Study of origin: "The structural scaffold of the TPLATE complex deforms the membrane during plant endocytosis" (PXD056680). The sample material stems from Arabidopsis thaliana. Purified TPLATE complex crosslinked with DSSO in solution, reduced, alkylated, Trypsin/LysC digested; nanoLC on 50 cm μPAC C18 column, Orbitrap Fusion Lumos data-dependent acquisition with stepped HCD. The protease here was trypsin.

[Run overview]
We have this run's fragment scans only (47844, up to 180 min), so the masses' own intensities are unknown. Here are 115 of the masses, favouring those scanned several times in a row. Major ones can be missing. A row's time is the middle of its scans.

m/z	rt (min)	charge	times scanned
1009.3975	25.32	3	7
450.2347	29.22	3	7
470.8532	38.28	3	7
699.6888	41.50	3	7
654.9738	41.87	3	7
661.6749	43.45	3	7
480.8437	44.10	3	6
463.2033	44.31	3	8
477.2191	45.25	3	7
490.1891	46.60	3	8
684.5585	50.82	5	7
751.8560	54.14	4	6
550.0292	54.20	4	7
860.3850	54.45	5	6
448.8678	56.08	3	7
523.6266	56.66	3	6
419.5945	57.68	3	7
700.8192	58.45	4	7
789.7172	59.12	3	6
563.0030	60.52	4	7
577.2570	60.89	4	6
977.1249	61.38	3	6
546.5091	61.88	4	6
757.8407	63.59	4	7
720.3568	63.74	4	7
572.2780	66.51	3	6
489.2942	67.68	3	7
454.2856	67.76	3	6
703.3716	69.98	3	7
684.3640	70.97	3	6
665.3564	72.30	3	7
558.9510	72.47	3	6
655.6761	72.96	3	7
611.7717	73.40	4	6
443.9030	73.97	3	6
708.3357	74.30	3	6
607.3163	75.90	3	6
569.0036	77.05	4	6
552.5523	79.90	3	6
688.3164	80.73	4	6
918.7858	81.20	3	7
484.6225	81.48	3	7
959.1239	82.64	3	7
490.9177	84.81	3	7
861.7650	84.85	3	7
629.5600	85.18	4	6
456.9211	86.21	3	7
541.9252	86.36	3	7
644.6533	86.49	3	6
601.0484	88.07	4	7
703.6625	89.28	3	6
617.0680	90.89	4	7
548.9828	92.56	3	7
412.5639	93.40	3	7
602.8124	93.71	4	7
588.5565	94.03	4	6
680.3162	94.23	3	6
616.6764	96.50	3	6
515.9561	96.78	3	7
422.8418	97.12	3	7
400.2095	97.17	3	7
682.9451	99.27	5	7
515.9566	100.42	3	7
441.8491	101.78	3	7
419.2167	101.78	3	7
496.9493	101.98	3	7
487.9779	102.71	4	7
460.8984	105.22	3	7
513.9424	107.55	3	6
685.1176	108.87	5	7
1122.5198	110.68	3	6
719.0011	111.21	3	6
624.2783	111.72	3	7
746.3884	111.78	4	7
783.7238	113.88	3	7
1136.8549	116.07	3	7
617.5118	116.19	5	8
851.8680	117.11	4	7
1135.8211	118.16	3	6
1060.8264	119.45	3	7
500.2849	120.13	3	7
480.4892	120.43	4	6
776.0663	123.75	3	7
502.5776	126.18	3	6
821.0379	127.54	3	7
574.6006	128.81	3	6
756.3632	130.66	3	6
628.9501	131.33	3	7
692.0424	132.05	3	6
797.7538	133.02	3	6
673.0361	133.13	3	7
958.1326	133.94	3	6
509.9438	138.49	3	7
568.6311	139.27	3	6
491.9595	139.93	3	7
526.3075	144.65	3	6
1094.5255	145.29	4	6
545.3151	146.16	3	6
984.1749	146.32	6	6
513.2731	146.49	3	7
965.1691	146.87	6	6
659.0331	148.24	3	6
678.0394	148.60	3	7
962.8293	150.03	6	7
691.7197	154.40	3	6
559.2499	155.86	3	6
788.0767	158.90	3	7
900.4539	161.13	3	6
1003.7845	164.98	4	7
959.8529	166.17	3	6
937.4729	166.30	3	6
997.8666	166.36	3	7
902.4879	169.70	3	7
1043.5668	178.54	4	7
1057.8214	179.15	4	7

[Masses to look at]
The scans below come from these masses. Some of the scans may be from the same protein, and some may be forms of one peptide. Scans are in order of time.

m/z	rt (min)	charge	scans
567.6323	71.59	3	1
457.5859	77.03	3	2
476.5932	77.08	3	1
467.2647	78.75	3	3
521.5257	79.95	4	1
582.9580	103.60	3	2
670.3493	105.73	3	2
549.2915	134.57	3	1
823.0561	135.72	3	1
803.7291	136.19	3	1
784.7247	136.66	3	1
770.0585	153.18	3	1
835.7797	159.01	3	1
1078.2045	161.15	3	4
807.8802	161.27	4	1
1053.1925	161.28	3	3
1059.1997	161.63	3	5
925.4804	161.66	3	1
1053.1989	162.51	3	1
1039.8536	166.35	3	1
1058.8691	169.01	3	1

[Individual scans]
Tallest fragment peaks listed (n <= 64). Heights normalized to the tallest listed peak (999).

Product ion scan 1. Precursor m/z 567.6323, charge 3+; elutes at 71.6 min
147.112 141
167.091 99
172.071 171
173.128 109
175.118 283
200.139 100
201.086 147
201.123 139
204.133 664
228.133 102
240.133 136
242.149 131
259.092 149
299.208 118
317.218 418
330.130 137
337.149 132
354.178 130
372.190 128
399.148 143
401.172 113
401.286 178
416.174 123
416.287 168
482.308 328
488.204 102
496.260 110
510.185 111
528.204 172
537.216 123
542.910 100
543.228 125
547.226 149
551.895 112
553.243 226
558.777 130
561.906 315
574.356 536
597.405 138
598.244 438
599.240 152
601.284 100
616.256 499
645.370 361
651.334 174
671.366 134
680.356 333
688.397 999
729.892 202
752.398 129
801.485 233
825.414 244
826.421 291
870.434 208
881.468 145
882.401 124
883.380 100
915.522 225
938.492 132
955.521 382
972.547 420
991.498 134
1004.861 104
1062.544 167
Fragment assignments: {"y1 +K": 147.112, "y2 +G": 204.133, "y3 +I": 317.218, "y4 +V": 416.287, "y6 +GT": 574.356, "y7 +N": 688.397, "y8 +L": 801.485, "y9 +N": 915.522, "y10 +G": 972.547, "b4": 416.174, "b6 +EA": 616.256, "y3-H2O": 299.208, "y7-NH3": 671.366, "y10-NH3": 955.521, "b4-NH3": 399.148, "b6-H2O": 598.244, "b9-H2O": 882.401, "b9-NH3": 883.380, "internal GN": 172.071, "internal TV-CO": 173.128, "internal NL-CO": 200.139, "internal AE": 201.086, "internal TV": 201.123, "internal NL": 228.133, "internal AIG": 242.149, "internal EE": 259.092, "internal AEE": 330.130, "internal NGTV": 372.190}
First choice: QSAEEAIGNLNGTVIGK [0.99]
From: Polyadenylate-binding protein RBP47A (RBP47A, F4I3B3)

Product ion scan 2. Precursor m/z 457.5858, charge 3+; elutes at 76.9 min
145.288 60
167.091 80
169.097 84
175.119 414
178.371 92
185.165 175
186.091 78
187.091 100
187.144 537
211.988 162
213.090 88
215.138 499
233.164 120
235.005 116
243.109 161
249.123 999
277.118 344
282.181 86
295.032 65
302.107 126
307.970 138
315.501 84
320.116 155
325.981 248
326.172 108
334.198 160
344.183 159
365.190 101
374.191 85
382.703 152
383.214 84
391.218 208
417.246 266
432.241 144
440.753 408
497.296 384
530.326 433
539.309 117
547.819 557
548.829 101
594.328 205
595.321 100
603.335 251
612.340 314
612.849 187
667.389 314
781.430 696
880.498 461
Fragment assignments: {"y1 +R": 175.119, "y3 +IE": 417.246, "y4 +L": 530.326, "y5 +H": 667.389, "y5²⁺": 334.198, "y6 +N": 781.430, "y6²⁺": 391.218, "y7 +V": 880.498, "y7²⁺": 440.753, "y8²⁺ +L": 497.296, "y9²⁺ +T": 547.819, "y10²⁺ +E": 612.340, "b2 +FE": 277.118, "y6-NH3²⁺": 382.703, "y7-NH3²⁺": 432.241, "y9-NH3²⁺": 539.309, "y10-H2O²⁺": 603.335, "a2": 249.123, "internal TL-CO": 187.144, "internal TL": 215.138, "internal ETL-H2O": 326.172, "internal ETL": 344.183, "internal NHL": 365.190}
First choice: FETLVNHLIER [0.99]
From: Heat shock 70 kDa protein 10, mitochondrial (HSP70-10, Q9LDZ0)

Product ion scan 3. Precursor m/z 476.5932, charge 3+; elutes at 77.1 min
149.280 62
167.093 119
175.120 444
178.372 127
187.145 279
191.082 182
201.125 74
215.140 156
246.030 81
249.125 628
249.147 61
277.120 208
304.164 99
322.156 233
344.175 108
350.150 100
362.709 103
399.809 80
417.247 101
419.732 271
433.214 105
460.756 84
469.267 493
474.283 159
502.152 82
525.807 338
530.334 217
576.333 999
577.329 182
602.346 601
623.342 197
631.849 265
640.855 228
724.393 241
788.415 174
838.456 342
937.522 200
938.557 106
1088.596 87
Against scan 2, the neutral mass is about 57.02 Da heavier. The peaks in common include that scan's b2, y1, y3 and y4. Moved by the same mass, divided by the ion's charge: scan 2's y5²⁺ to 362.709, y6 to 838.456, y6²⁺ to 419.732, y7 to 937.522, y7²⁺ to 469.267.
Fragment assignments: {"y1 +R": 175.120, "y2 +E": 304.164, "y3 +I": 417.247, "y4 +L": 530.334, "y5²⁺ +H[+57.0215]": 362.709, "y6 +N": 838.456, "y6²⁺": 419.732, "y7 +V": 937.522, "y7²⁺": 469.267, "y8²⁺ +L": 525.807, "y9²⁺ +T": 576.333, "y10²⁺ +E": 640.855, "b2 +FE": 277.120, "y7-NH3²⁺": 460.756, "y10-H2O²⁺": 631.849, "a2": 249.125, "internal TL-CO": 187.145, "internal TL": 215.140}
First choice: FETLVNH[+57.0215]LIER [0.90]
From: Heat shock 70 kDa protein 10, mitochondrial (HSP70-10, Q9LDZ0)

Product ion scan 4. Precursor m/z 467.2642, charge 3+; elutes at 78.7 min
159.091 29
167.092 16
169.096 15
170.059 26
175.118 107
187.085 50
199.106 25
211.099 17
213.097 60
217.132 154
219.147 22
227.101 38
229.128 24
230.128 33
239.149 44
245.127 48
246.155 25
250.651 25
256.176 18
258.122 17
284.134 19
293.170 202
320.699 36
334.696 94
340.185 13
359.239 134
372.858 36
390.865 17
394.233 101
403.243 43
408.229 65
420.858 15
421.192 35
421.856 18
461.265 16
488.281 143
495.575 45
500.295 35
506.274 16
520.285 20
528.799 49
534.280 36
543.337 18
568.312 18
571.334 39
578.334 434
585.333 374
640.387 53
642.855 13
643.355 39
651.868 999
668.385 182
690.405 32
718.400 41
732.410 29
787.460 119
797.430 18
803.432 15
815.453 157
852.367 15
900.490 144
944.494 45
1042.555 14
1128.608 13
Fragment assignments: {"y1 +R": 175.118, "y2 +A": 246.155, "y3 +I": 359.239, "y4 +E": 488.281, "y5 +P": 585.333, "y5²⁺": 293.170, "y7 +AF": 803.432, "y8 +P": 900.490, "y9²⁺ +R": 528.799, "y10²⁺ +V": 578.334, "y11²⁺ +F": 651.868, "b2 +PF": 245.127, "b4 +VR": 500.295, "b4²⁺": 250.651, "b6 +PA": 668.385, "b6²⁺": 334.696, "b7 +F": 815.453, "b7²⁺": 408.229, "y2-NH3": 229.128, "y5-NH3": 568.312, "y9-NH3²⁺": 520.285, "y11-H2O²⁺": 642.855, "y11-NH3²⁺": 643.355, "a2": 217.132, "a6": 640.387, "a7": 787.460, "p-H2O³⁺": 461.265, "internal PA": 169.096, "internal PE-CO": 199.106, "internal PE": 227.101, "internal VR": 256.176, "internal PEI": 340.185, "internal FVR": 403.243}
First choice: PFVRPAFPEIAR [0.99]
From: RAF-like serine/threonine-protein kinase 24 (RAF24, O64768)

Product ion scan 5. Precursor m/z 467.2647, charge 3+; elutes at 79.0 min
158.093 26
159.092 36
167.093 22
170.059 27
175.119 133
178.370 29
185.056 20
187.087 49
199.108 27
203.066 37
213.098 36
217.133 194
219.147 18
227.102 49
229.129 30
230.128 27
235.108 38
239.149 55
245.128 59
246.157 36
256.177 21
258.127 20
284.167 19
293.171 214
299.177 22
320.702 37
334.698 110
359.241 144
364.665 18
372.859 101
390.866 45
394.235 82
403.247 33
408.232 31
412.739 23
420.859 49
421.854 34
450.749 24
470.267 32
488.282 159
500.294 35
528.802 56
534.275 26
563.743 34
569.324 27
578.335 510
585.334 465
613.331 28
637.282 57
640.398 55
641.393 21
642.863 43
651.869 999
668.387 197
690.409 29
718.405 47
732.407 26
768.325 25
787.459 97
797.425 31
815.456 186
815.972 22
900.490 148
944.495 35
The same precursor as scan 4 and at about the same time. Shared peaks include that scan's y3, y4, y5, y5²⁺, y8, y9²⁺, y10²⁺ and y11²⁺.
Fragment assignments: {"y1 +R": 175.119, "y2 +A": 246.157, "y3 +I": 359.241, "y4 +E": 488.282, "y5 +P": 585.334, "y5²⁺": 293.171, "y6 +F": 732.407, "y8 +PA": 900.490, "y8²⁺": 450.749, "y9²⁺ +R": 528.802, "y10²⁺ +V": 578.335, "y11²⁺ +F": 651.869, "b2 +PF": 245.128, "b4 +VR": 500.294, "b5²⁺ +P": 299.177, "b6 +A": 668.387, "b6²⁺": 334.698, "b7 +F": 815.456, "b7²⁺": 408.232, "y1-NH3": 158.093, "y2-NH3": 229.129, "y4-H2O": 470.267, "y5-H2O²⁺": 284.167, "y10-H2O²⁺": 569.324, "y11-H2O²⁺": 642.863, "a2": 217.133, "a7": 787.459, "internal PE-CO": 199.108, "internal PE": 227.102, "internal VR": 256.177, "internal FVR": 403.247}
First choice: PFVRPAFPEIAR [0.99]
From: RAF-like serine/threonine-protein kinase 24 (RAF24, O64768)

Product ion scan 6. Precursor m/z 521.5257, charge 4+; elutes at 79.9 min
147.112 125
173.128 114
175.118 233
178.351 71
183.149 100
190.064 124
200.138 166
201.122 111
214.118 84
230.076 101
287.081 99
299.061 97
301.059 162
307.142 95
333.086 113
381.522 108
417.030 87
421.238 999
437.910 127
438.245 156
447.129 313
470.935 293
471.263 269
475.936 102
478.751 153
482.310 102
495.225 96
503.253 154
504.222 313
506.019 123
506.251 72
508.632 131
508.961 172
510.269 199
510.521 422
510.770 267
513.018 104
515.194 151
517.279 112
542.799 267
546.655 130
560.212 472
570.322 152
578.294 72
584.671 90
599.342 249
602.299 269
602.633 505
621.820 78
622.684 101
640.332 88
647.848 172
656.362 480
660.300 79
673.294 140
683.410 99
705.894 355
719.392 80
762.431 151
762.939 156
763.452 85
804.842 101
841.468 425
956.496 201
Fragment assignments: {"y1 +K": 147.112, "y2 +C[+57.0215]": 307.142, "y4 +PI": 517.279, "y7 +PAR": 841.468, "y7²⁺": 421.238, "y8 +D": 956.496, "y8²⁺": 478.751, "y9²⁺ +K": 542.799, "y10²⁺ +L": 599.342, "y11²⁺ +N": 656.362, "y11³⁺": 437.910, "y12²⁺ +V": 705.894, "y12³⁺": 470.935, "y13²⁺ +L": 762.431, "y13³⁺": 508.632, "y16³⁺ +DNL": 622.684, "b2 +[+57.0215]-C[+57.0215]D": 333.086, "b3 +N": 447.129, "b4 +L": 560.212, "b5 +L": 673.294, "y11-NH3²⁺": 647.848, "a1": 190.064, "internal VN": 214.118, "internal DN": 230.076, "y11³⁺ 13C": 438.245, "y13²⁺ 13C": 762.939}
First choice: [+57.0215]-C[+57.0215]DNLLVNLKDPARPIC[+57.0215]K [0.75]; alternatively C[+57.0215]D[+57.0215]NLLVNLKDPARPIC[+57.0215]K [0.15]
The site of the modification is ambiguous.
From: RAF-like serine/threonine-protein kinase 24 (RAF24, O64768)

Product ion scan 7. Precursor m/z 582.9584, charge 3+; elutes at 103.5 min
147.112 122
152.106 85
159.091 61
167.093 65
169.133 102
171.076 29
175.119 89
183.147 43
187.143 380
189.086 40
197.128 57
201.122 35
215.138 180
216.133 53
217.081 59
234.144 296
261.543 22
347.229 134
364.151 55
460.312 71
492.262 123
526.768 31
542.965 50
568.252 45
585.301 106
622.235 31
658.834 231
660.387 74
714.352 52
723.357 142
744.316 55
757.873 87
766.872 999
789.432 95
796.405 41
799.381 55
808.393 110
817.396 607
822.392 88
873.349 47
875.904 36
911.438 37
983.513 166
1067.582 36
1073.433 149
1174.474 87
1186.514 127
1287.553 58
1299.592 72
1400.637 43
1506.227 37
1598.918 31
Fragment assignments: {"y1 +K": 147.112, "y2 +S": 234.144, "y3 +L": 347.229, "y4 +I": 460.312, "y6 +AE": 660.387, "y7 +E": 789.432, "y8 +H[+57.0215]": 983.513, "y8²⁺": 492.262, "y9²⁺ +W": 585.301, "y10²⁺ +F": 658.834, "y11²⁺ +E": 723.357, "y12²⁺ +S": 766.872, "y13²⁺ +T": 817.396, "b2 +LT": 215.138, "b10": 1287.553, "b11 +I": 1400.637, "y2-H2O": 216.133, "y11-H2O²⁺": 714.352, "y12-H2O²⁺": 757.873, "y13-H2O²⁺": 808.393, "b2-H2O": 197.128, "a2": 187.143, "internal TS-H2O": 171.076, "internal TS": 189.086, "internal LS": 201.122, "internal SE": 217.081, "internal SEF": 364.151, "imm(W)": 159.091}
First choice: LTSEFWH[+57.0215]EAEILSK [0.90]
From: RAF-like serine/threonine-protein kinase 24 (RAF24, O64768)

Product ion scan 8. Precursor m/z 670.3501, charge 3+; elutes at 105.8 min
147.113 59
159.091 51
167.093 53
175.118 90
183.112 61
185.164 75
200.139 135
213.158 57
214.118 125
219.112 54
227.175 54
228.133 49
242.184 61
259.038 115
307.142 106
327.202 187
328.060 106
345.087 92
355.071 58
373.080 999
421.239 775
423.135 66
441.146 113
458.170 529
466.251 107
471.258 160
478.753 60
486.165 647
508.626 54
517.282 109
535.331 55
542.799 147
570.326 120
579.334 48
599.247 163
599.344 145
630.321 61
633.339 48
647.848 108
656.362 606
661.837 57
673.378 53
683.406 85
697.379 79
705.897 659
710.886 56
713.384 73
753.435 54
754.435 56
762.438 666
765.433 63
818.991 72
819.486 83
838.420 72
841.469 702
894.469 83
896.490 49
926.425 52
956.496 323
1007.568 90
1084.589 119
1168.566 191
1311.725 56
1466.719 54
Fragment assignments: {"y1 +K": 147.113, "y2 +C[+57.0215]": 307.142, "y4 +PI": 517.282, "y5 +R": 673.378, "y7 +PA": 841.469, "y7²⁺": 421.239, "y8 +D": 956.496, "y8²⁺": 478.753, "y9 +K": 1084.589, "y9²⁺": 542.799, "y10²⁺ +L": 599.344, "y11 +N": 1311.725, "y11²⁺": 656.362, "y12²⁺ +V": 705.897, "y13²⁺ +L": 762.438, "b2 +C[+39.9949]D": 259.038, "b3 +N": 373.080, "b4 +L": 486.165, "b5 +L": 599.247, "b10": 1168.566, "y11-NH3²⁺": 647.848, "y12-NH3²⁺": 697.379, "y13-H2O²⁺": 753.435, "b3-H2O": 355.071, "a3": 345.087, "a4": 458.170, "internal LV-CO": 185.164, "internal NL-CO": 200.139, "internal LV": 213.158, "internal VN": 214.118, "internal LL": 227.175, "internal NL": 228.133, "internal LK": 242.184, "internal LVN": 327.202, "internal NLKD": 471.258, "internal PARPI": 535.331}
First choice: C[+39.9949]DNLLVNLKDPARPIC[+57.0215]K [0.75]; alternatively another sequence or form [0.25]
From: RAF-like serine/threonine-protein kinase 24 (RAF24, O64768), if the peptide is right

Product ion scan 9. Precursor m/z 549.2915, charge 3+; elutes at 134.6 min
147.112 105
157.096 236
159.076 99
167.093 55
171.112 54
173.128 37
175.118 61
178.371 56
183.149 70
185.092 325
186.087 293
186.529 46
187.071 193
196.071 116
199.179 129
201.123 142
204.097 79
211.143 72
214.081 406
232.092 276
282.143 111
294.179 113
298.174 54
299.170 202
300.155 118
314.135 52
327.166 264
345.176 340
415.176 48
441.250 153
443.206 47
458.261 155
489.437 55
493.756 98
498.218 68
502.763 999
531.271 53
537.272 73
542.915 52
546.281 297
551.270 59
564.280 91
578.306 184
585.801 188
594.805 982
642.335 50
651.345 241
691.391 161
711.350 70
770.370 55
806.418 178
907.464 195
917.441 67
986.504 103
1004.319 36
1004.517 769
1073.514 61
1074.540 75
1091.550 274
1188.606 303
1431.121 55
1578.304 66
Fragment assignments: {"y1 +K": 147.112, "y2 +F": 294.179, "y3 +F": 441.250, "y4 +H": 578.306, "y5 +L": 691.391, "y6 +D": 806.418, "y7 +T": 907.464, "y8 +P": 1004.517, "y8²⁺": 502.763, "y9 +S": 1091.550, "y9²⁺": 546.281, "y10 +P": 1188.606, "y10²⁺": 594.805, "y11²⁺ +L": 651.345, "b2 +[+57.0215]-SS": 232.092, "b3 +L": 345.176, "b4 +L": 458.261, "y8-H2O": 986.504, "y8-H2O²⁺": 493.756, "y9-H2O²⁺": 537.272, "y10-H2O²⁺": 585.801, "b2-H2O": 214.081, "b3-H2O": 327.166, "a2": 204.097, "internal PS-CO": 157.096, "internal SL-CO": 173.128, "internal LP-CO": 183.149, "internal PS": 185.092, "internal SL": 201.123, "internal LP": 211.143, "internal PSP": 282.143, "internal LPS": 298.174, "internal PTD": 314.135, "internal PSPTD": 498.218, "internal PTDLH": 564.280}
First choice: [+57.0215]-SSLLPSPTDLHFFK [0.75]; alternatively another sequence or form [0.25]
From: Eukaryotic translation initiation factor NCBP (NCBP, Q9FK59), if the peptide is right

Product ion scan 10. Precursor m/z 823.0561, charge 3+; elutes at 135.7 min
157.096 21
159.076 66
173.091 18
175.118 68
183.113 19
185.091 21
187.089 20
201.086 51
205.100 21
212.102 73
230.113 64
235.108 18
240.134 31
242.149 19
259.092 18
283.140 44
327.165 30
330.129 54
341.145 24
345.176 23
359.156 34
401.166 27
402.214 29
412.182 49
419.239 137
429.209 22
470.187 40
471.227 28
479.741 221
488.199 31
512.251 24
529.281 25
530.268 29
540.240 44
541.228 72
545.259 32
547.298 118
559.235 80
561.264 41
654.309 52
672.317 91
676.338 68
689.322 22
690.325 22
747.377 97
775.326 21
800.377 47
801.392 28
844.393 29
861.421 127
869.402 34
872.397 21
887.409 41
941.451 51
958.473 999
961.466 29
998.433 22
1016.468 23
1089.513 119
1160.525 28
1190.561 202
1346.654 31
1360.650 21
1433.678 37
Fragment assignments: {"y1 +R": 175.118, "y3 +PF": 419.239, "y4 +Q": 547.298, "y5 +E": 676.338, "y6 +A": 747.377, "y7 +N": 861.421, "y8 +P": 958.473, "y8²⁺": 479.741, "y9 +M": 1089.513, "y9²⁺": 545.259, "y10 +T": 1190.561, "y12 +GV": 1346.654, "y13 +S": 1433.678, "b2 +SA": 159.076, "b3 +A": 230.113, "b4 +E": 359.156, "b5 +E": 488.199, "b6 +A": 559.235, "b7 +L": 672.317, "b8 +Q": 800.377, "b9 +S": 887.409, "y3-NH3": 402.214, "y4-NH3": 530.268, "y7-NH3": 844.393, "y8-NH3": 941.451, "y8-NH3²⁺": 471.227, "b3-H2O": 212.102, "b4-H2O": 341.145, "b5-H2O": 470.187, "b6-H2O": 541.228, "b7-H2O": 654.309, "b9-H2O": 869.402, "b10-H2O": 1016.468, "b12-H2O": 1160.525, "internal GV": 157.096, "internal AE-CO": 173.091, "internal AE": 201.086, "internal SF": 235.108, "internal LQ": 242.149, "internal EE": 259.092, "internal PNA": 283.140, "internal AEE": 330.129, "internal SGVT": 345.176, "internal AAEE": 401.166, "internal PNAE": 412.182, "internal PNAEQ": 540.240}
First choice: SAAEEALQSFSGVTMPNAEQPFR [0.99]
From: Polyadenylate-binding protein RBP47A (RBP47A, F4I3B3)

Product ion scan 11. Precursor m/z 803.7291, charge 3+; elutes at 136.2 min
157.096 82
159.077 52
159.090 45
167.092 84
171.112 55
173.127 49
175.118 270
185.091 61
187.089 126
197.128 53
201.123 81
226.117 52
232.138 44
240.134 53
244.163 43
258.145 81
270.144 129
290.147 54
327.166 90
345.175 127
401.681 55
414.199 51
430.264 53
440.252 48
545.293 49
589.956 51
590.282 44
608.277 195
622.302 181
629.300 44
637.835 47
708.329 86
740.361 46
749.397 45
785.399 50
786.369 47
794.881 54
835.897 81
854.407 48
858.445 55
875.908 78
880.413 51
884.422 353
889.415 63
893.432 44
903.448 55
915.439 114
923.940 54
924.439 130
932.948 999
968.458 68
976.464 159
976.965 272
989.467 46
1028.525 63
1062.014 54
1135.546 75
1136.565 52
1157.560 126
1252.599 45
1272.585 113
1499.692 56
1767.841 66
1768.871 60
Fragment assignments: {"y1 +R": 175.118, "y2 +D": 290.147, "y5 +GNF": 608.277, "y6²⁺ +H[+57.0215]": 401.681, "y7 +L": 915.439, "y8 +L": 1028.525, "y9 +E": 1157.560, "y10 +D": 1272.585, "y14²⁺": 835.897, "y15 +P": 1767.841, "y15²⁺": 884.422, "y16²⁺ +P": 932.948, "y17²⁺ +S": 976.464, "b4": 345.175, "b6 +LS": 545.293, "b13": 1252.599, "y15-NH3²⁺": 875.908, "y16-H2O²⁺": 923.940, "y16-NH3²⁺": 924.439, "b3-H2O": 270.144, "b4-H2O": 327.166, "b5-H2O": 440.252, "b10-NH3": 893.432, "internal SP-CO": 157.096, "internal LG": 171.112, "internal SL-CO": 173.127, "internal SP": 185.091, "internal SL": 201.123, "internal SLG-H2O": 240.134, "internal SLG": 258.145, "y17²⁺ 13C": 976.965}
First choice: SSLGLSPPGNNLDELLH[+57.0215]GNFDR [0.75]; alternatively another sequence or form [0.25]
From: RAF-like serine/threonine-protein kinase 24 (RAF24, O64768), if the peptide is right

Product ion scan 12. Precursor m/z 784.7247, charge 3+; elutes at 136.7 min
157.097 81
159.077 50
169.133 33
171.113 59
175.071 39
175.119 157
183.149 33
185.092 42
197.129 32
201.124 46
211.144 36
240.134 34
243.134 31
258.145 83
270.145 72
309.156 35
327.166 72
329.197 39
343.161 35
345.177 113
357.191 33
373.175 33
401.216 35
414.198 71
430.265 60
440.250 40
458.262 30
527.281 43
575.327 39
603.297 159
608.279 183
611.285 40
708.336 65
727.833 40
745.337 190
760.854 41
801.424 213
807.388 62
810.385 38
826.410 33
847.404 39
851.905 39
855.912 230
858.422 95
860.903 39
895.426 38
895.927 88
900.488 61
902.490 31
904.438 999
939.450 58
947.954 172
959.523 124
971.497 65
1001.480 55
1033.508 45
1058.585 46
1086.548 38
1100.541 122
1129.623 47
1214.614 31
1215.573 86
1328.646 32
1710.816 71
Fragment assignments: {"y1 +R": 175.119, "y5": 608.279, "y6 +H": 745.337, "y6²⁺": 373.175, "y7 +L": 858.422, "y8 +L": 971.497, "y9 +E": 1100.541, "y10 +D": 1215.573, "y11 +L": 1328.646, "y14²⁺ +GNN": 807.388, "y15 +P": 1710.816, "y15²⁺": 855.912, "y16²⁺ +P": 904.438, "y17²⁺ +S": 947.954, "b2 +SS": 175.071, "b4 +LG": 345.177, "b5 +L": 458.262, "y15-NH3²⁺": 847.404, "y16-H2O²⁺": 895.426, "y16-NH3²⁺": 895.927, "y17-NH3²⁺": 939.450, "b3-H2O": 270.145, "b4-H2O": 327.166, "b5-H2O": 440.250, "b6-H2O": 527.281, "a5": 430.265, "internal SP-CO": 157.097, "internal LG": 171.113, "internal SP": 185.092, "internal SL": 201.124, "internal SLG-H2O": 240.134, "internal EL": 243.134, "internal SLG": 258.145, "internal NLD": 343.161}
First choice: SSLGLSPPGNNLDELLHGNFDR [0.99]
From: RAF-like serine/threonine-protein kinase 24 (RAF24, O64768)

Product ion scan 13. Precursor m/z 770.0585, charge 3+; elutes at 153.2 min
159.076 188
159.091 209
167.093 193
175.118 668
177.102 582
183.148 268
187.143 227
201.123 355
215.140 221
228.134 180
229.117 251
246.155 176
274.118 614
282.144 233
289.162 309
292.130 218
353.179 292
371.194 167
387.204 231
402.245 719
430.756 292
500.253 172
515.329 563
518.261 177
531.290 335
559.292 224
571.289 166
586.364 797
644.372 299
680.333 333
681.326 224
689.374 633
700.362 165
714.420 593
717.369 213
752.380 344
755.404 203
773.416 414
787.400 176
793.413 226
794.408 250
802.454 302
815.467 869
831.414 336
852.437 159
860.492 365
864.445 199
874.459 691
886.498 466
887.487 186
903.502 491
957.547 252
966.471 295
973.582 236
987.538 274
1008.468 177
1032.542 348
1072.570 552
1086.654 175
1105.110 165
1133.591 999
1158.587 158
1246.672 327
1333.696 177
Fragment assignments: {"y1 +R": 175.118, "y2 +N": 289.162, "y3 +L": 402.245, "y4 +L": 515.329, "y5 +A": 586.364, "y6 +Q": 714.420, "y7 +T": 815.467, "y8 +A": 886.498, "y9 +A": 957.547, "y10 +D": 1072.570, "b2 +EV": 229.117, "b4 +AA": 371.194, "b5 +F": 518.261, "b7 +AQ": 717.369, "b10 +FGS": 1008.468, "y15-H2O²⁺": 787.400, "b3-H2O": 282.144, "b4-H2O": 353.179, "b5-H2O": 500.253, "b6-H2O": 571.289, "a2": 201.123, "internal FGS-H2O": 274.118, "internal FGS": 292.130}
First choice: EVAAFAQFGSDLDAATQALLNR [0.99]
From: ATP synthase subunit alpha, mitochondrial (ATPA, P92549)

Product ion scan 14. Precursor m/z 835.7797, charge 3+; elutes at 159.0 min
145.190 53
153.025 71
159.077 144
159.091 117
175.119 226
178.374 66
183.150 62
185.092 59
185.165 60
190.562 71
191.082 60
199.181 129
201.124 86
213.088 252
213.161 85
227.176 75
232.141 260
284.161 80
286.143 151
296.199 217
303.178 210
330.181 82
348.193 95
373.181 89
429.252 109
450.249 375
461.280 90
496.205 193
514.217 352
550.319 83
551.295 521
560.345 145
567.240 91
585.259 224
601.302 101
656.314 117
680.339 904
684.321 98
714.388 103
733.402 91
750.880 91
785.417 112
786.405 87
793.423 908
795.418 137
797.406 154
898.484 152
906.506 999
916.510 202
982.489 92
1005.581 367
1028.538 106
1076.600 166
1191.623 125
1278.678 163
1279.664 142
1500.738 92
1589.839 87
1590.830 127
Fragment assignments: {"y1 +R": 175.119, "y2 +G": 232.141, "y3 +A": 303.178, "y4 +F": 450.249, "y5 +T": 551.295, "y6 +E": 680.339, "y7 +L": 793.423, "y8 +L": 906.506, "y9 +V": 1005.581, "y10 +A": 1076.600, "y11 +D": 1191.623, "y12 +S": 1278.678, "y15 +PDV": 1589.839, "y15²⁺": 795.418, "b2 +LS": 201.124, "b4 +IF": 461.280, "b5 +V": 560.345, "b9": 916.510, "b15": 1500.738, "y15-H2O²⁺": 786.405, "b3-H2O": 296.199, "b7-H2O": 714.388, "internal PD-CO": 185.092, "internal VL-CO": 185.165, "internal LL-CO": 199.181, "internal PD": 213.088, "internal VL": 213.161, "internal LL": 227.176, "internal GDL": 286.143, "internal SIF-H2O": 330.181, "internal SIF": 348.193, "internal PDVSD": 514.217, "y15 13C": 1590.830}
First choice: LSIFVGDLAPDVSDAVLLETFAGR [0.98]
From: Polyadenylate-binding protein RBP47A (RBP47A, F4I3B3)

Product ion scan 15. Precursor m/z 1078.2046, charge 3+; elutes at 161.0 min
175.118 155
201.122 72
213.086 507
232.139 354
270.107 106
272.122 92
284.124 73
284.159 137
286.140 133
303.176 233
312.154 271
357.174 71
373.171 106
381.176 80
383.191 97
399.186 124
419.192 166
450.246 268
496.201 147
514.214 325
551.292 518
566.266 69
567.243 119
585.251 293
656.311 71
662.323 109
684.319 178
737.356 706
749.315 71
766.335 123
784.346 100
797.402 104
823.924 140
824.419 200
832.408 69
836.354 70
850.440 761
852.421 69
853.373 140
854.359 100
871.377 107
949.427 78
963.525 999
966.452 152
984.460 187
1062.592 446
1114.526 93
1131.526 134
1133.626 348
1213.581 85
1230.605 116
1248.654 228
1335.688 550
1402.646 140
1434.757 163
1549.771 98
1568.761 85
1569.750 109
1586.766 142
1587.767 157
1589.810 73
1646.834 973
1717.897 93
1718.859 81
Relative to scan 14, the neutral mass is about 727.27 Da heavier. Recurring here: scan 14's y1, y2, y3, y4 and y5.
Fragment assignments: {"y1 +R": 175.118, "y2 +G": 232.139, "y3 +A": 303.176, "y4 +F": 450.246, "y5 +T": 551.292, "y6 +E[+57.0215]": 737.356, "y7 +L": 850.440, "y8 +L": 963.525, "y9 +V": 1062.592, "y10 +A": 1133.626, "y11 +D": 1248.654, "y12 +S": 1335.688, "y13 +V": 1434.757, "y14 +D": 1549.771, "y15 +P": 1646.834, "y15²⁺": 823.924, "b8": 784.346, "b9 +S": 871.377, "b10 +I": 984.460, "b11 +F": 1131.526, "b12 +V": 1230.605, "b14 +GD": 1402.646, "b16 +LA": 1586.766, "b3-H2O": 270.107, "b8-H2O": 766.335, "b9-H2O": 853.373, "b10-H2O": 966.452, "b12-NH3": 1213.581, "b16-H2O": 1568.761, "b16-NH3": 1569.750, "internal LS": 201.122, "internal PD": 213.086, "internal VGD": 272.122, "internal APD": 284.124, "internal GDL": 286.140, "internal PDV": 312.154, "internal GDLA": 357.174, "internal VSDA": 373.171, "internal GPDL": 383.191, "internal PDVS": 399.186, "internal FVGD": 419.192, "internal PDVSD": 514.214, "internal PDVSDA": 585.251, "y15²⁺ 13C": 824.419, "b16 13C": 1587.767}
First choice: ASENGPDLSIFVGDLAPDVSDAVLLE[+57.0215]TFAGR [0.90]
From: Polyadenylate-binding protein RBP47A (RBP47A, F4I3B3)

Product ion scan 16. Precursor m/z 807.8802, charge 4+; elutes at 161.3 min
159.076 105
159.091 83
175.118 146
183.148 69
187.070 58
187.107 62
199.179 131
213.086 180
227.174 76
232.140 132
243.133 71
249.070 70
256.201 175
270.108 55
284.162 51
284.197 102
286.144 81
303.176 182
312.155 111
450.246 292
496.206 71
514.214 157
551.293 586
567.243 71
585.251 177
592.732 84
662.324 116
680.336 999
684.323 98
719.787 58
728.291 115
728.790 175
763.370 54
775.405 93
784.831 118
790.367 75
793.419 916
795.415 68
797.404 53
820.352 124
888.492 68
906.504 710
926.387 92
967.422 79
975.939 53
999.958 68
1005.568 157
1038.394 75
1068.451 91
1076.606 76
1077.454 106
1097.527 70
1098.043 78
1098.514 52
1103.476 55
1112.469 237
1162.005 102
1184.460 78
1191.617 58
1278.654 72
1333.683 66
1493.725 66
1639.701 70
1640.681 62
Against scan 15, the neutral mass is about 4.10 Da lighter. Recurring here: that scan's y1, y2, y3, y4 and y5.
Fragment assignments: {"y1 +R": 175.118, "y2 +G": 232.140, "y3 +A": 303.176, "y4 +F": 450.246, "y5 +T": 551.293, "y6 +E": 680.336, "y7 +L": 793.419, "y8 +L": 906.504, "y9 +V": 1005.568, "y10 +A": 1076.606, "y12 +SD": 1278.654, "y15²⁺ +PDV": 795.415, "b2 +AS": 159.076, "y6-H2O": 662.324, "y7-H2O": 775.405, "y8-H2O": 888.492, "b3-H2O": 270.108, "internal DA": 187.070, "internal VS": 187.107, "internal LL-CO": 199.179, "internal PD": 213.086, "internal LL": 227.174, "internal LE": 243.133, "internal AVL": 284.197, "internal PDV": 312.155, "internal PDVSD": 514.214, "internal PDVSDA": 585.251}
First choice: ASENGPDLSIFVGDLAPDVSDAVLLETFAGR plus an iron(III) ion in place of three protons (+52.911 Da), site not determined [0.90]
From: Polyadenylate-binding protein RBP47A (RBP47A, F4I3B3)

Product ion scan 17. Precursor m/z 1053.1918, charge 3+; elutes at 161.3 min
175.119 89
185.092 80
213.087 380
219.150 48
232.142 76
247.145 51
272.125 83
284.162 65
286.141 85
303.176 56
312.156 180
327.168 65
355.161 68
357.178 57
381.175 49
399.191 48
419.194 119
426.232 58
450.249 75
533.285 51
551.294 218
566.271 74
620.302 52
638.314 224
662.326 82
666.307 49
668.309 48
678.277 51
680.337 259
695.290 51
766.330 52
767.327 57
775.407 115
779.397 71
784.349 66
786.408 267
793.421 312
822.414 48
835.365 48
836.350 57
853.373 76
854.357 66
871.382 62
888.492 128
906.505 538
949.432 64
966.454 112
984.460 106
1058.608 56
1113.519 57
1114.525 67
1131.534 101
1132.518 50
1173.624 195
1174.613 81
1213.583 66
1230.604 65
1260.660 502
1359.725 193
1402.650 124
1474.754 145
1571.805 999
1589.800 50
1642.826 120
Fragment assignments: none
First choice: unassigned

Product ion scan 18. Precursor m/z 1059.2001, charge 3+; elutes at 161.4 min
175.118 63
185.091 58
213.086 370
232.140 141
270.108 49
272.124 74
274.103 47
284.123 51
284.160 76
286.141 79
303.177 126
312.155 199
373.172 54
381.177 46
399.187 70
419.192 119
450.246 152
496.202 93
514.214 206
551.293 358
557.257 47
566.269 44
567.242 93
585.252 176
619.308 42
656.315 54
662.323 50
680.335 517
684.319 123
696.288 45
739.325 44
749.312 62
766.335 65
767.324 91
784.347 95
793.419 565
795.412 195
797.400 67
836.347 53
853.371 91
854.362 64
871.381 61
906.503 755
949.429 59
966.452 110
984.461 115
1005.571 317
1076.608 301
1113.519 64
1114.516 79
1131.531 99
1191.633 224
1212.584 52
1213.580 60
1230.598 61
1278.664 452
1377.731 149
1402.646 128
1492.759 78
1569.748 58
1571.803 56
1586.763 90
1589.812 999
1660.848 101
Against scan 15, this peptide measures about 57.01 Da lighter. Shared peaks include scan 15's b12, b14, b16, y1, y2, y3, y4 and y5. Moved by the same mass: that scan's y6 to 680.335, y7 to 793.419, y8 to 906.503, y9 to 1005.571, y10 to 1076.608.
Fragment assignments: {"y1 +R": 175.118, "y2 +G": 232.140, "y3 +A": 303.177, "y4 +F": 450.246, "y5 +T": 551.293, "y6 +E": 680.335, "y7 +L": 793.419, "y8 +L": 906.503, "y9 +V": 1005.571, "y10 +A": 1076.608, "y11 +D": 1191.633, "y12 +S": 1278.664, "y13 +V": 1377.731, "y14 +D": 1492.759, "y15 +P": 1589.812, "y15²⁺": 795.412, "y16 +A": 1660.848, "b8": 784.347, "b9 +S": 871.381, "b10 +I": 984.461, "b11 +F": 1131.531, "b12 +V": 1230.598, "b14 +GD": 1402.646, "b16 +LA": 1586.763, "y6-H2O": 662.323, "y15-H2O": 1571.803, "b3-H2O": 270.108, "b8-H2O": 766.335, "b8-NH3": 767.324, "b9-H2O": 853.371, "b10-H2O": 966.452, "b11-H2O": 1113.519, "b12-H2O": 1212.584, "b12-NH3": 1213.580, "b16-NH3": 1569.748, "internal PD-CO": 185.091, "internal PD": 213.086, "internal VGD": 272.124, "internal SDA": 274.103, "internal APD": 284.123, "internal GDL": 286.141, "internal PDV": 312.155, "internal VSDA": 373.172, "internal PDVS": 399.187, "internal FVGD": 419.192, "internal PDVSD": 514.214, "internal PDVSDA": 585.252, "b11-H2O 13C": 1114.516}
First choice: ASENGPDLSIFVGDLAPDVSDAVLLETFAGR [0.99]
From: Polyadenylate-binding protein RBP47A (RBP47A, F4I3B3)

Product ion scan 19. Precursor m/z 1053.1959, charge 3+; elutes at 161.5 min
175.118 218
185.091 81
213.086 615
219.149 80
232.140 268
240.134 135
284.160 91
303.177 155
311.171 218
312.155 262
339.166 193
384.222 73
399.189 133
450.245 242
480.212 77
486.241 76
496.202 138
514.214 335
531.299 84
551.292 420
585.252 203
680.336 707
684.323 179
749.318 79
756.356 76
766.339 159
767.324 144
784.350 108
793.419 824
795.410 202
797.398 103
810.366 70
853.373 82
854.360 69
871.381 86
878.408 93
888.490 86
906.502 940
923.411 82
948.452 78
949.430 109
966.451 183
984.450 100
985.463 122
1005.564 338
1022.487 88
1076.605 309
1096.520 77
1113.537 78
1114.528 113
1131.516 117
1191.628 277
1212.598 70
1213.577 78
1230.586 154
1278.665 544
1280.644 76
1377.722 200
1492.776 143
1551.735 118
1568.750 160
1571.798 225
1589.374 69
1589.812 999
Fragment assignments: none
First choice: unknown

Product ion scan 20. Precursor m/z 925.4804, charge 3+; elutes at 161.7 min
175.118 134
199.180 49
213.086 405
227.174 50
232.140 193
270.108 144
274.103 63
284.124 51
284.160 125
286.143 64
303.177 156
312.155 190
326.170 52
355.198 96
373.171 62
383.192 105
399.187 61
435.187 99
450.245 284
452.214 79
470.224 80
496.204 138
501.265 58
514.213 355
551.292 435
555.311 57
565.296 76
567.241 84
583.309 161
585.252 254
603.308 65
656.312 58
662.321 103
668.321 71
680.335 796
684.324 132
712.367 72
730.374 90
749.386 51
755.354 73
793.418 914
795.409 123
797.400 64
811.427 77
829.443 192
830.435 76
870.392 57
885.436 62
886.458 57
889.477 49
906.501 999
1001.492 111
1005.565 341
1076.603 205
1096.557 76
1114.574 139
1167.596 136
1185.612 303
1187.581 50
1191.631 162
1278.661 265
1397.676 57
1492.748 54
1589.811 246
Compared with scan 14, the neutral mass is about 269.10 Da heavier. Shared peaks include that scan's y7, y8, y9, y10, y11, y12, y15 and y15²⁺. Moved by the same mass: that scan's b2 to 470.224 (b5 here), b4 to 730.374 (b7 here), b5 to 829.443 (b8 here), b9 to 1185.612 (b12 here).
Fragment assignments: {"y1 +R": 175.118, "y2 +G": 232.140, "y3 +A": 303.177, "y4 +F": 450.245, "y5 +T": 551.292, "y6 +E": 680.335, "y7 +L": 793.418, "y8 +L": 906.501, "y9 +V": 1005.565, "y10 +A": 1076.603, "y11 +D": 1191.631, "y12 +S": 1278.661, "y14 +DV": 1492.748, "y15 +P": 1589.811, "y15²⁺": 795.409, "y21²⁺": 1096.557, "b3 +GPD": 270.108, "b4 +L": 383.192, "b5 +S": 470.224, "b6 +I": 583.309, "b7 +F": 730.374, "b8 +V": 829.443, "b9 +G": 886.458, "b10 +D": 1001.492, "b11 +L": 1114.574, "b12 +A": 1185.612, "y6-H2O": 662.321, "y8-NH3": 889.477, "b5-H2O": 452.214, "b6-H2O": 565.296, "b7-H2O": 712.367, "b8-H2O": 811.427, "b12-H2O": 1167.596, "a4": 355.198, "a6": 555.311, "internal LL-CO": 199.180, "internal PD": 213.086, "internal LL": 227.174, "internal SDA": 274.103, "internal APD": 284.124, "internal PDV": 312.155, "internal PDL": 326.170, "internal VSDA": 373.171, "internal PDVS": 399.187, "internal PDVSD": 514.213, "internal PDVSDA": 585.252}
First choice: GPDLSIFVGDLAPDVSDAVLLETFAGR [0.99]
From: Polyadenylate-binding protein RBP47A (RBP47A, F4I3B3)

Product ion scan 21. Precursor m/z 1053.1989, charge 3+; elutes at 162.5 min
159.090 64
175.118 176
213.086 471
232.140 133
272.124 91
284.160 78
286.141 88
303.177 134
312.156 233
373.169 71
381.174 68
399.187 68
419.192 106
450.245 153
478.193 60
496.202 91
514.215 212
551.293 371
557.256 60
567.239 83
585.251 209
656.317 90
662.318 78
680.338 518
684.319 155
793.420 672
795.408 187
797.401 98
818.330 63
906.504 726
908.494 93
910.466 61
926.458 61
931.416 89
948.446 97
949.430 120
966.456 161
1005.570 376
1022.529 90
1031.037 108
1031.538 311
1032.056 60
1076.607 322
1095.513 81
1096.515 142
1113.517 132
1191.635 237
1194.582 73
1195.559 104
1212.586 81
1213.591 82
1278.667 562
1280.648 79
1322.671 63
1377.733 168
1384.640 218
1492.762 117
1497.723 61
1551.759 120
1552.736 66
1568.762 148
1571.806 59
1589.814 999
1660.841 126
Fragment assignments: {"y1 +R": 175.118, "y2 +G": 232.140, "y3 +A": 303.177, "y4 +F": 450.245, "y5 +T": 551.293, "y6 +E": 680.338, "y7 +L": 793.420, "y8 +L": 906.504, "y9 +V": 1005.570, "y10 +A": 1076.607, "y11 +D": 1191.635, "y12 +S": 1278.667, "y13 +V": 1377.733, "y14 +D": 1492.762, "y15 +P": 1589.814, "y15²⁺": 795.408, "y16 +A": 1660.841, "b10": 966.456, "b11 +F": 1113.517, "b12 +V": 1212.586, "b14 +GD": 1384.640, "b15 +L": 1497.723, "b16 +A": 1568.762, "y15-H2O": 1571.806, "b10-H2O": 948.446, "b10-NH3": 949.430, "b11-H2O": 1095.513, "b12-H2O": 1194.582, "b12-NH3": 1195.559, "internal PD": 213.086, "internal VGD": 272.124, "internal GDL": 286.141, "internal PDV": 312.156, "internal VSDA": 373.169, "internal PDVS": 399.187, "internal FVGD": 419.192, "internal PDVSD": 514.215, "internal PDVSDA": 585.251, "b12 13C": 1213.591}
First choice: ASENGPD[-18.0106]LSIFVGDLAPDVSDAVLLETFAGR [0.35]; alternatively ASE[-18.0106]NGPDLSIFVGDLAPDVSDAVLLETFAGR [0.20]; alternatively AS[-18.0106]ENGPDLSIFVGDLAPDVSDAVLLETFAGR [0.15]; alternatively ASENGPDLS[-18.0106]IFVGDLAPDVSDAVLLETFAGR [0.15]; alternatively another sequence or form [0.15]
The site of the modification is ambiguous.
From: Polyadenylate-binding protein RBP47A (RBP47A, F4I3B3)

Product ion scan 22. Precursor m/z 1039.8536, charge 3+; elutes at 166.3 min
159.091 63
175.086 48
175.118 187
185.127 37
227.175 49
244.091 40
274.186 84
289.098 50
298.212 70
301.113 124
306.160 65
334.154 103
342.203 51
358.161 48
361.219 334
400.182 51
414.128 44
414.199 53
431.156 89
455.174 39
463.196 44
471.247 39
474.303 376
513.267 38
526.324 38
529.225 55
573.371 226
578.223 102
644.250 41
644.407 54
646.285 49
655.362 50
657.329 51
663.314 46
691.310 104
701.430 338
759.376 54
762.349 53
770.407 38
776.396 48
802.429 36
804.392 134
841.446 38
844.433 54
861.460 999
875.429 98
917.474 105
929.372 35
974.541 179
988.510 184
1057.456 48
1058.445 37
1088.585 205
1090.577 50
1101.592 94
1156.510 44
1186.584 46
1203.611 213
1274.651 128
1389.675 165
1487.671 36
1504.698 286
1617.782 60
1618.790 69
Fragment assignments: {"y1 +R": 175.118, "y2 +V": 274.186, "y3 +S": 361.219, "y4 +L": 474.303, "y5 +V": 573.371, "y6 +A": 644.407, "y7 +G": 701.430, "y8 +C[+57.0215]": 861.460, "y9 +I": 974.541, "y10 +N": 1088.585, "y11 +D": 1203.611, "y12 +A": 1274.651, "y13 +D": 1389.675, "y14 +D": 1504.698, "y15 +L": 1617.782, "b2 +FW": 334.154, "b3 +E": 463.196, "b4 +D": 578.223, "b5 +L": 691.310, "b6 +L": 804.392, "b7 +L": 917.474, "b8 +A": 988.510, "b9 +L": 1101.592, "y8-NH3": 844.433, "y11-NH3": 1186.584, "y14-NH3": 1487.671, "a2": 306.160, "a5": 663.314, "a6": 776.396, "internal LA": 185.127, "internal LL": 227.175, "internal DQ": 244.091, "internal C[+57.0215]GA": 289.098, "internal LLA": 298.212, "internal GDQ": 301.113, "internal DLL": 342.203, "internal EDL": 358.161, "internal VGDQ": 400.182, "internal GDQL": 414.199, "internal WED": 431.156, "internal EDLL": 471.247, "imm(W)": 159.091, "y15 13C": 1618.790}
First choice: FWEDLLLALVGDQLDDADNIC[+57.0215]GAVLSVR [0.99]
From: Eukaryotic translation initiation factor NCBP (NCBP, Q9FK59)

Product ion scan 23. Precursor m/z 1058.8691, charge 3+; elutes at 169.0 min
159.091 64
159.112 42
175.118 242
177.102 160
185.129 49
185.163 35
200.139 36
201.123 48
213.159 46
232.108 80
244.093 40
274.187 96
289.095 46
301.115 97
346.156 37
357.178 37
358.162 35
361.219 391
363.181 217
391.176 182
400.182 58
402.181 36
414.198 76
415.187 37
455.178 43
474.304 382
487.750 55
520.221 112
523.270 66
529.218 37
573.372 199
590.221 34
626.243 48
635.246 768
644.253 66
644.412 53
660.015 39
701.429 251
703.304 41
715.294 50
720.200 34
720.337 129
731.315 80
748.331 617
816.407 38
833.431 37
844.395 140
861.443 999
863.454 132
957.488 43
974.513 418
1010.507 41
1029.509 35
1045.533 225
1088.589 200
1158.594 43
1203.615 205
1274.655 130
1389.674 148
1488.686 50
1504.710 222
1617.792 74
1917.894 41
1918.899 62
Compared with scan 22, this peptide measures about 57.05 Da heavier. The peaks in common include scan 22's y6, y7, y10, y11, y12, y13, y14 and y15. Moved by the same mass: that scan's b8 to 1045.533.
Fragment assignments: {"y1 +R": 175.118, "y2 +V": 274.187, "y3 +S": 361.219, "y4 +L": 474.304, "y5 +V": 573.372, "y6 +A": 644.412, "y7 +G": 701.429, "y10 +NIC[+57.0215]": 1088.589, "y11 +D": 1203.615, "y12 +A": 1274.655, "y13 +D": 1389.674, "y14 +D": 1504.710, "y15 +L": 1617.792, "y18 +GDQ": 1917.894, "b2 +[+57.0215]-FW": 391.176, "b3 +E": 520.221, "b4 +D": 635.246, "b5 +L": 748.331, "b8 +LLA": 1045.533, "a1": 177.102, "a2": 363.181, "a5": 720.337, "internal LA": 185.129, "internal LV-CO": 185.163, "internal LS": 201.123, "internal LV": 213.159, "internal DQ": 244.093, "internal C[+57.0215]GA": 289.095, "internal GDQ": 301.115, "internal DQL": 357.178, "internal EDL": 358.162, "internal VGDQ": 400.182, "internal IC[+57.0215]GA": 402.181, "internal GDQL": 414.198, "imm(W)": 159.091, "y18 13C": 1918.899}
First choice: [+57.0215]-FWEDLLLALVGDQLDDADNIC[+57.0215]GAVLSVR [0.75]; alternatively another sequence or form [0.25]
From: Eukaryotic translation initiation factor NCBP (NCBP, Q9FK59), if the peptide is right

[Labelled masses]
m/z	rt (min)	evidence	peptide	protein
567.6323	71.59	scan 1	QSAEEAIGNLNGTVIGK	RBP47A
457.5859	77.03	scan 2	FETLVNHLIER	HSP70-10
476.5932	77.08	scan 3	FETLVNH[+57.0215]LIER	HSP70-10
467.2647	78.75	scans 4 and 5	PFVRPAFPEIAR	RAF24
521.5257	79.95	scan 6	[+57.0215]-C[+57.0215]DNLLVNLKDPARPIC[+57.0215]K (site uncertain)	RAF24
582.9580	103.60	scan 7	LTSEFWH[+57.0215]EAEILSK	RAF24
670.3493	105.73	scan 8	C[+39.9949]DNLLVNLKDPARPIC[+57.0215]K (uncertain)	RAF24, if the peptide is right
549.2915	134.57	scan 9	[+57.0215]-SSLLPSPTDLHFFK (uncertain)	NCBP, if the peptide is right
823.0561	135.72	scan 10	SAAEEALQSFSGVTMPNAEQPFR	RBP47A
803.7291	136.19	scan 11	SSLGLSPPGNNLDELLH[+57.0215]GNFDR (uncertain)	RAF24, if the peptide is right
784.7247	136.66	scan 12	SSLGLSPPGNNLDELLHGNFDR	RAF24
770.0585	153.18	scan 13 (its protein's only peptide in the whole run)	EVAAFAQFGSDLDAATQALLNR	ATPA (rests on one peptide)
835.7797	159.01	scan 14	LSIFVGDLAPDVSDAVLLETFAGR	RBP47A
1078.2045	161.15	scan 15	ASENGPDLSIFVGDLAPDVSDAVLLE[+57.0215]TFAGR	RBP47A
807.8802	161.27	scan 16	ASENGPDLSIFVGDLAPDVSDAVLLETFAGR + an iron(III) ion in place of three protons (+52.911 Da) (site open)	RBP47A
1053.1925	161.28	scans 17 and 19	unknown	-
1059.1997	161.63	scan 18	ASENGPDLSIFVGDLAPDVSDAVLLETFAGR	RBP47A
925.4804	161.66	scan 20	GPDLSIFVGDLAPDVSDAVLLETFAGR	RBP47A
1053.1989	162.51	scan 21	ASENGPD[-18.0106]LSIFVGDLAPDVSDAVLLETFAGR (site uncertain)	RBP47A
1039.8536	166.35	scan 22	FWEDLLLALVGDQLDDADNIC[+57.0215]GAVLSVR	NCBP
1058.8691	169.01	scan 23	[+57.0215]-FWEDLLLALVGDQLDDADNIC[+57.0215]GAVLSVR (uncertain)	NCBP, if the peptide is right

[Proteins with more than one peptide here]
- Scans 1, 10, 14, 15, 16, 18, 20 and 21: 5 peptides of Polyadenylate-binding protein RBP47A (RBP47A, F4I3B3). These scans cover residues 171-193, 206-236 and 373-389 of its 445 residues.
- Scans 4, 5, 6, 7 and 12: 4 peptides of RAF-like serine/threonine-protein kinase 24 (RAF24, O64768). These scans cover residues 312-333, 1018-1031, 1105-1121 and 1223-1234 of its 1257 residues. Scans 8 and 11 may belong here too.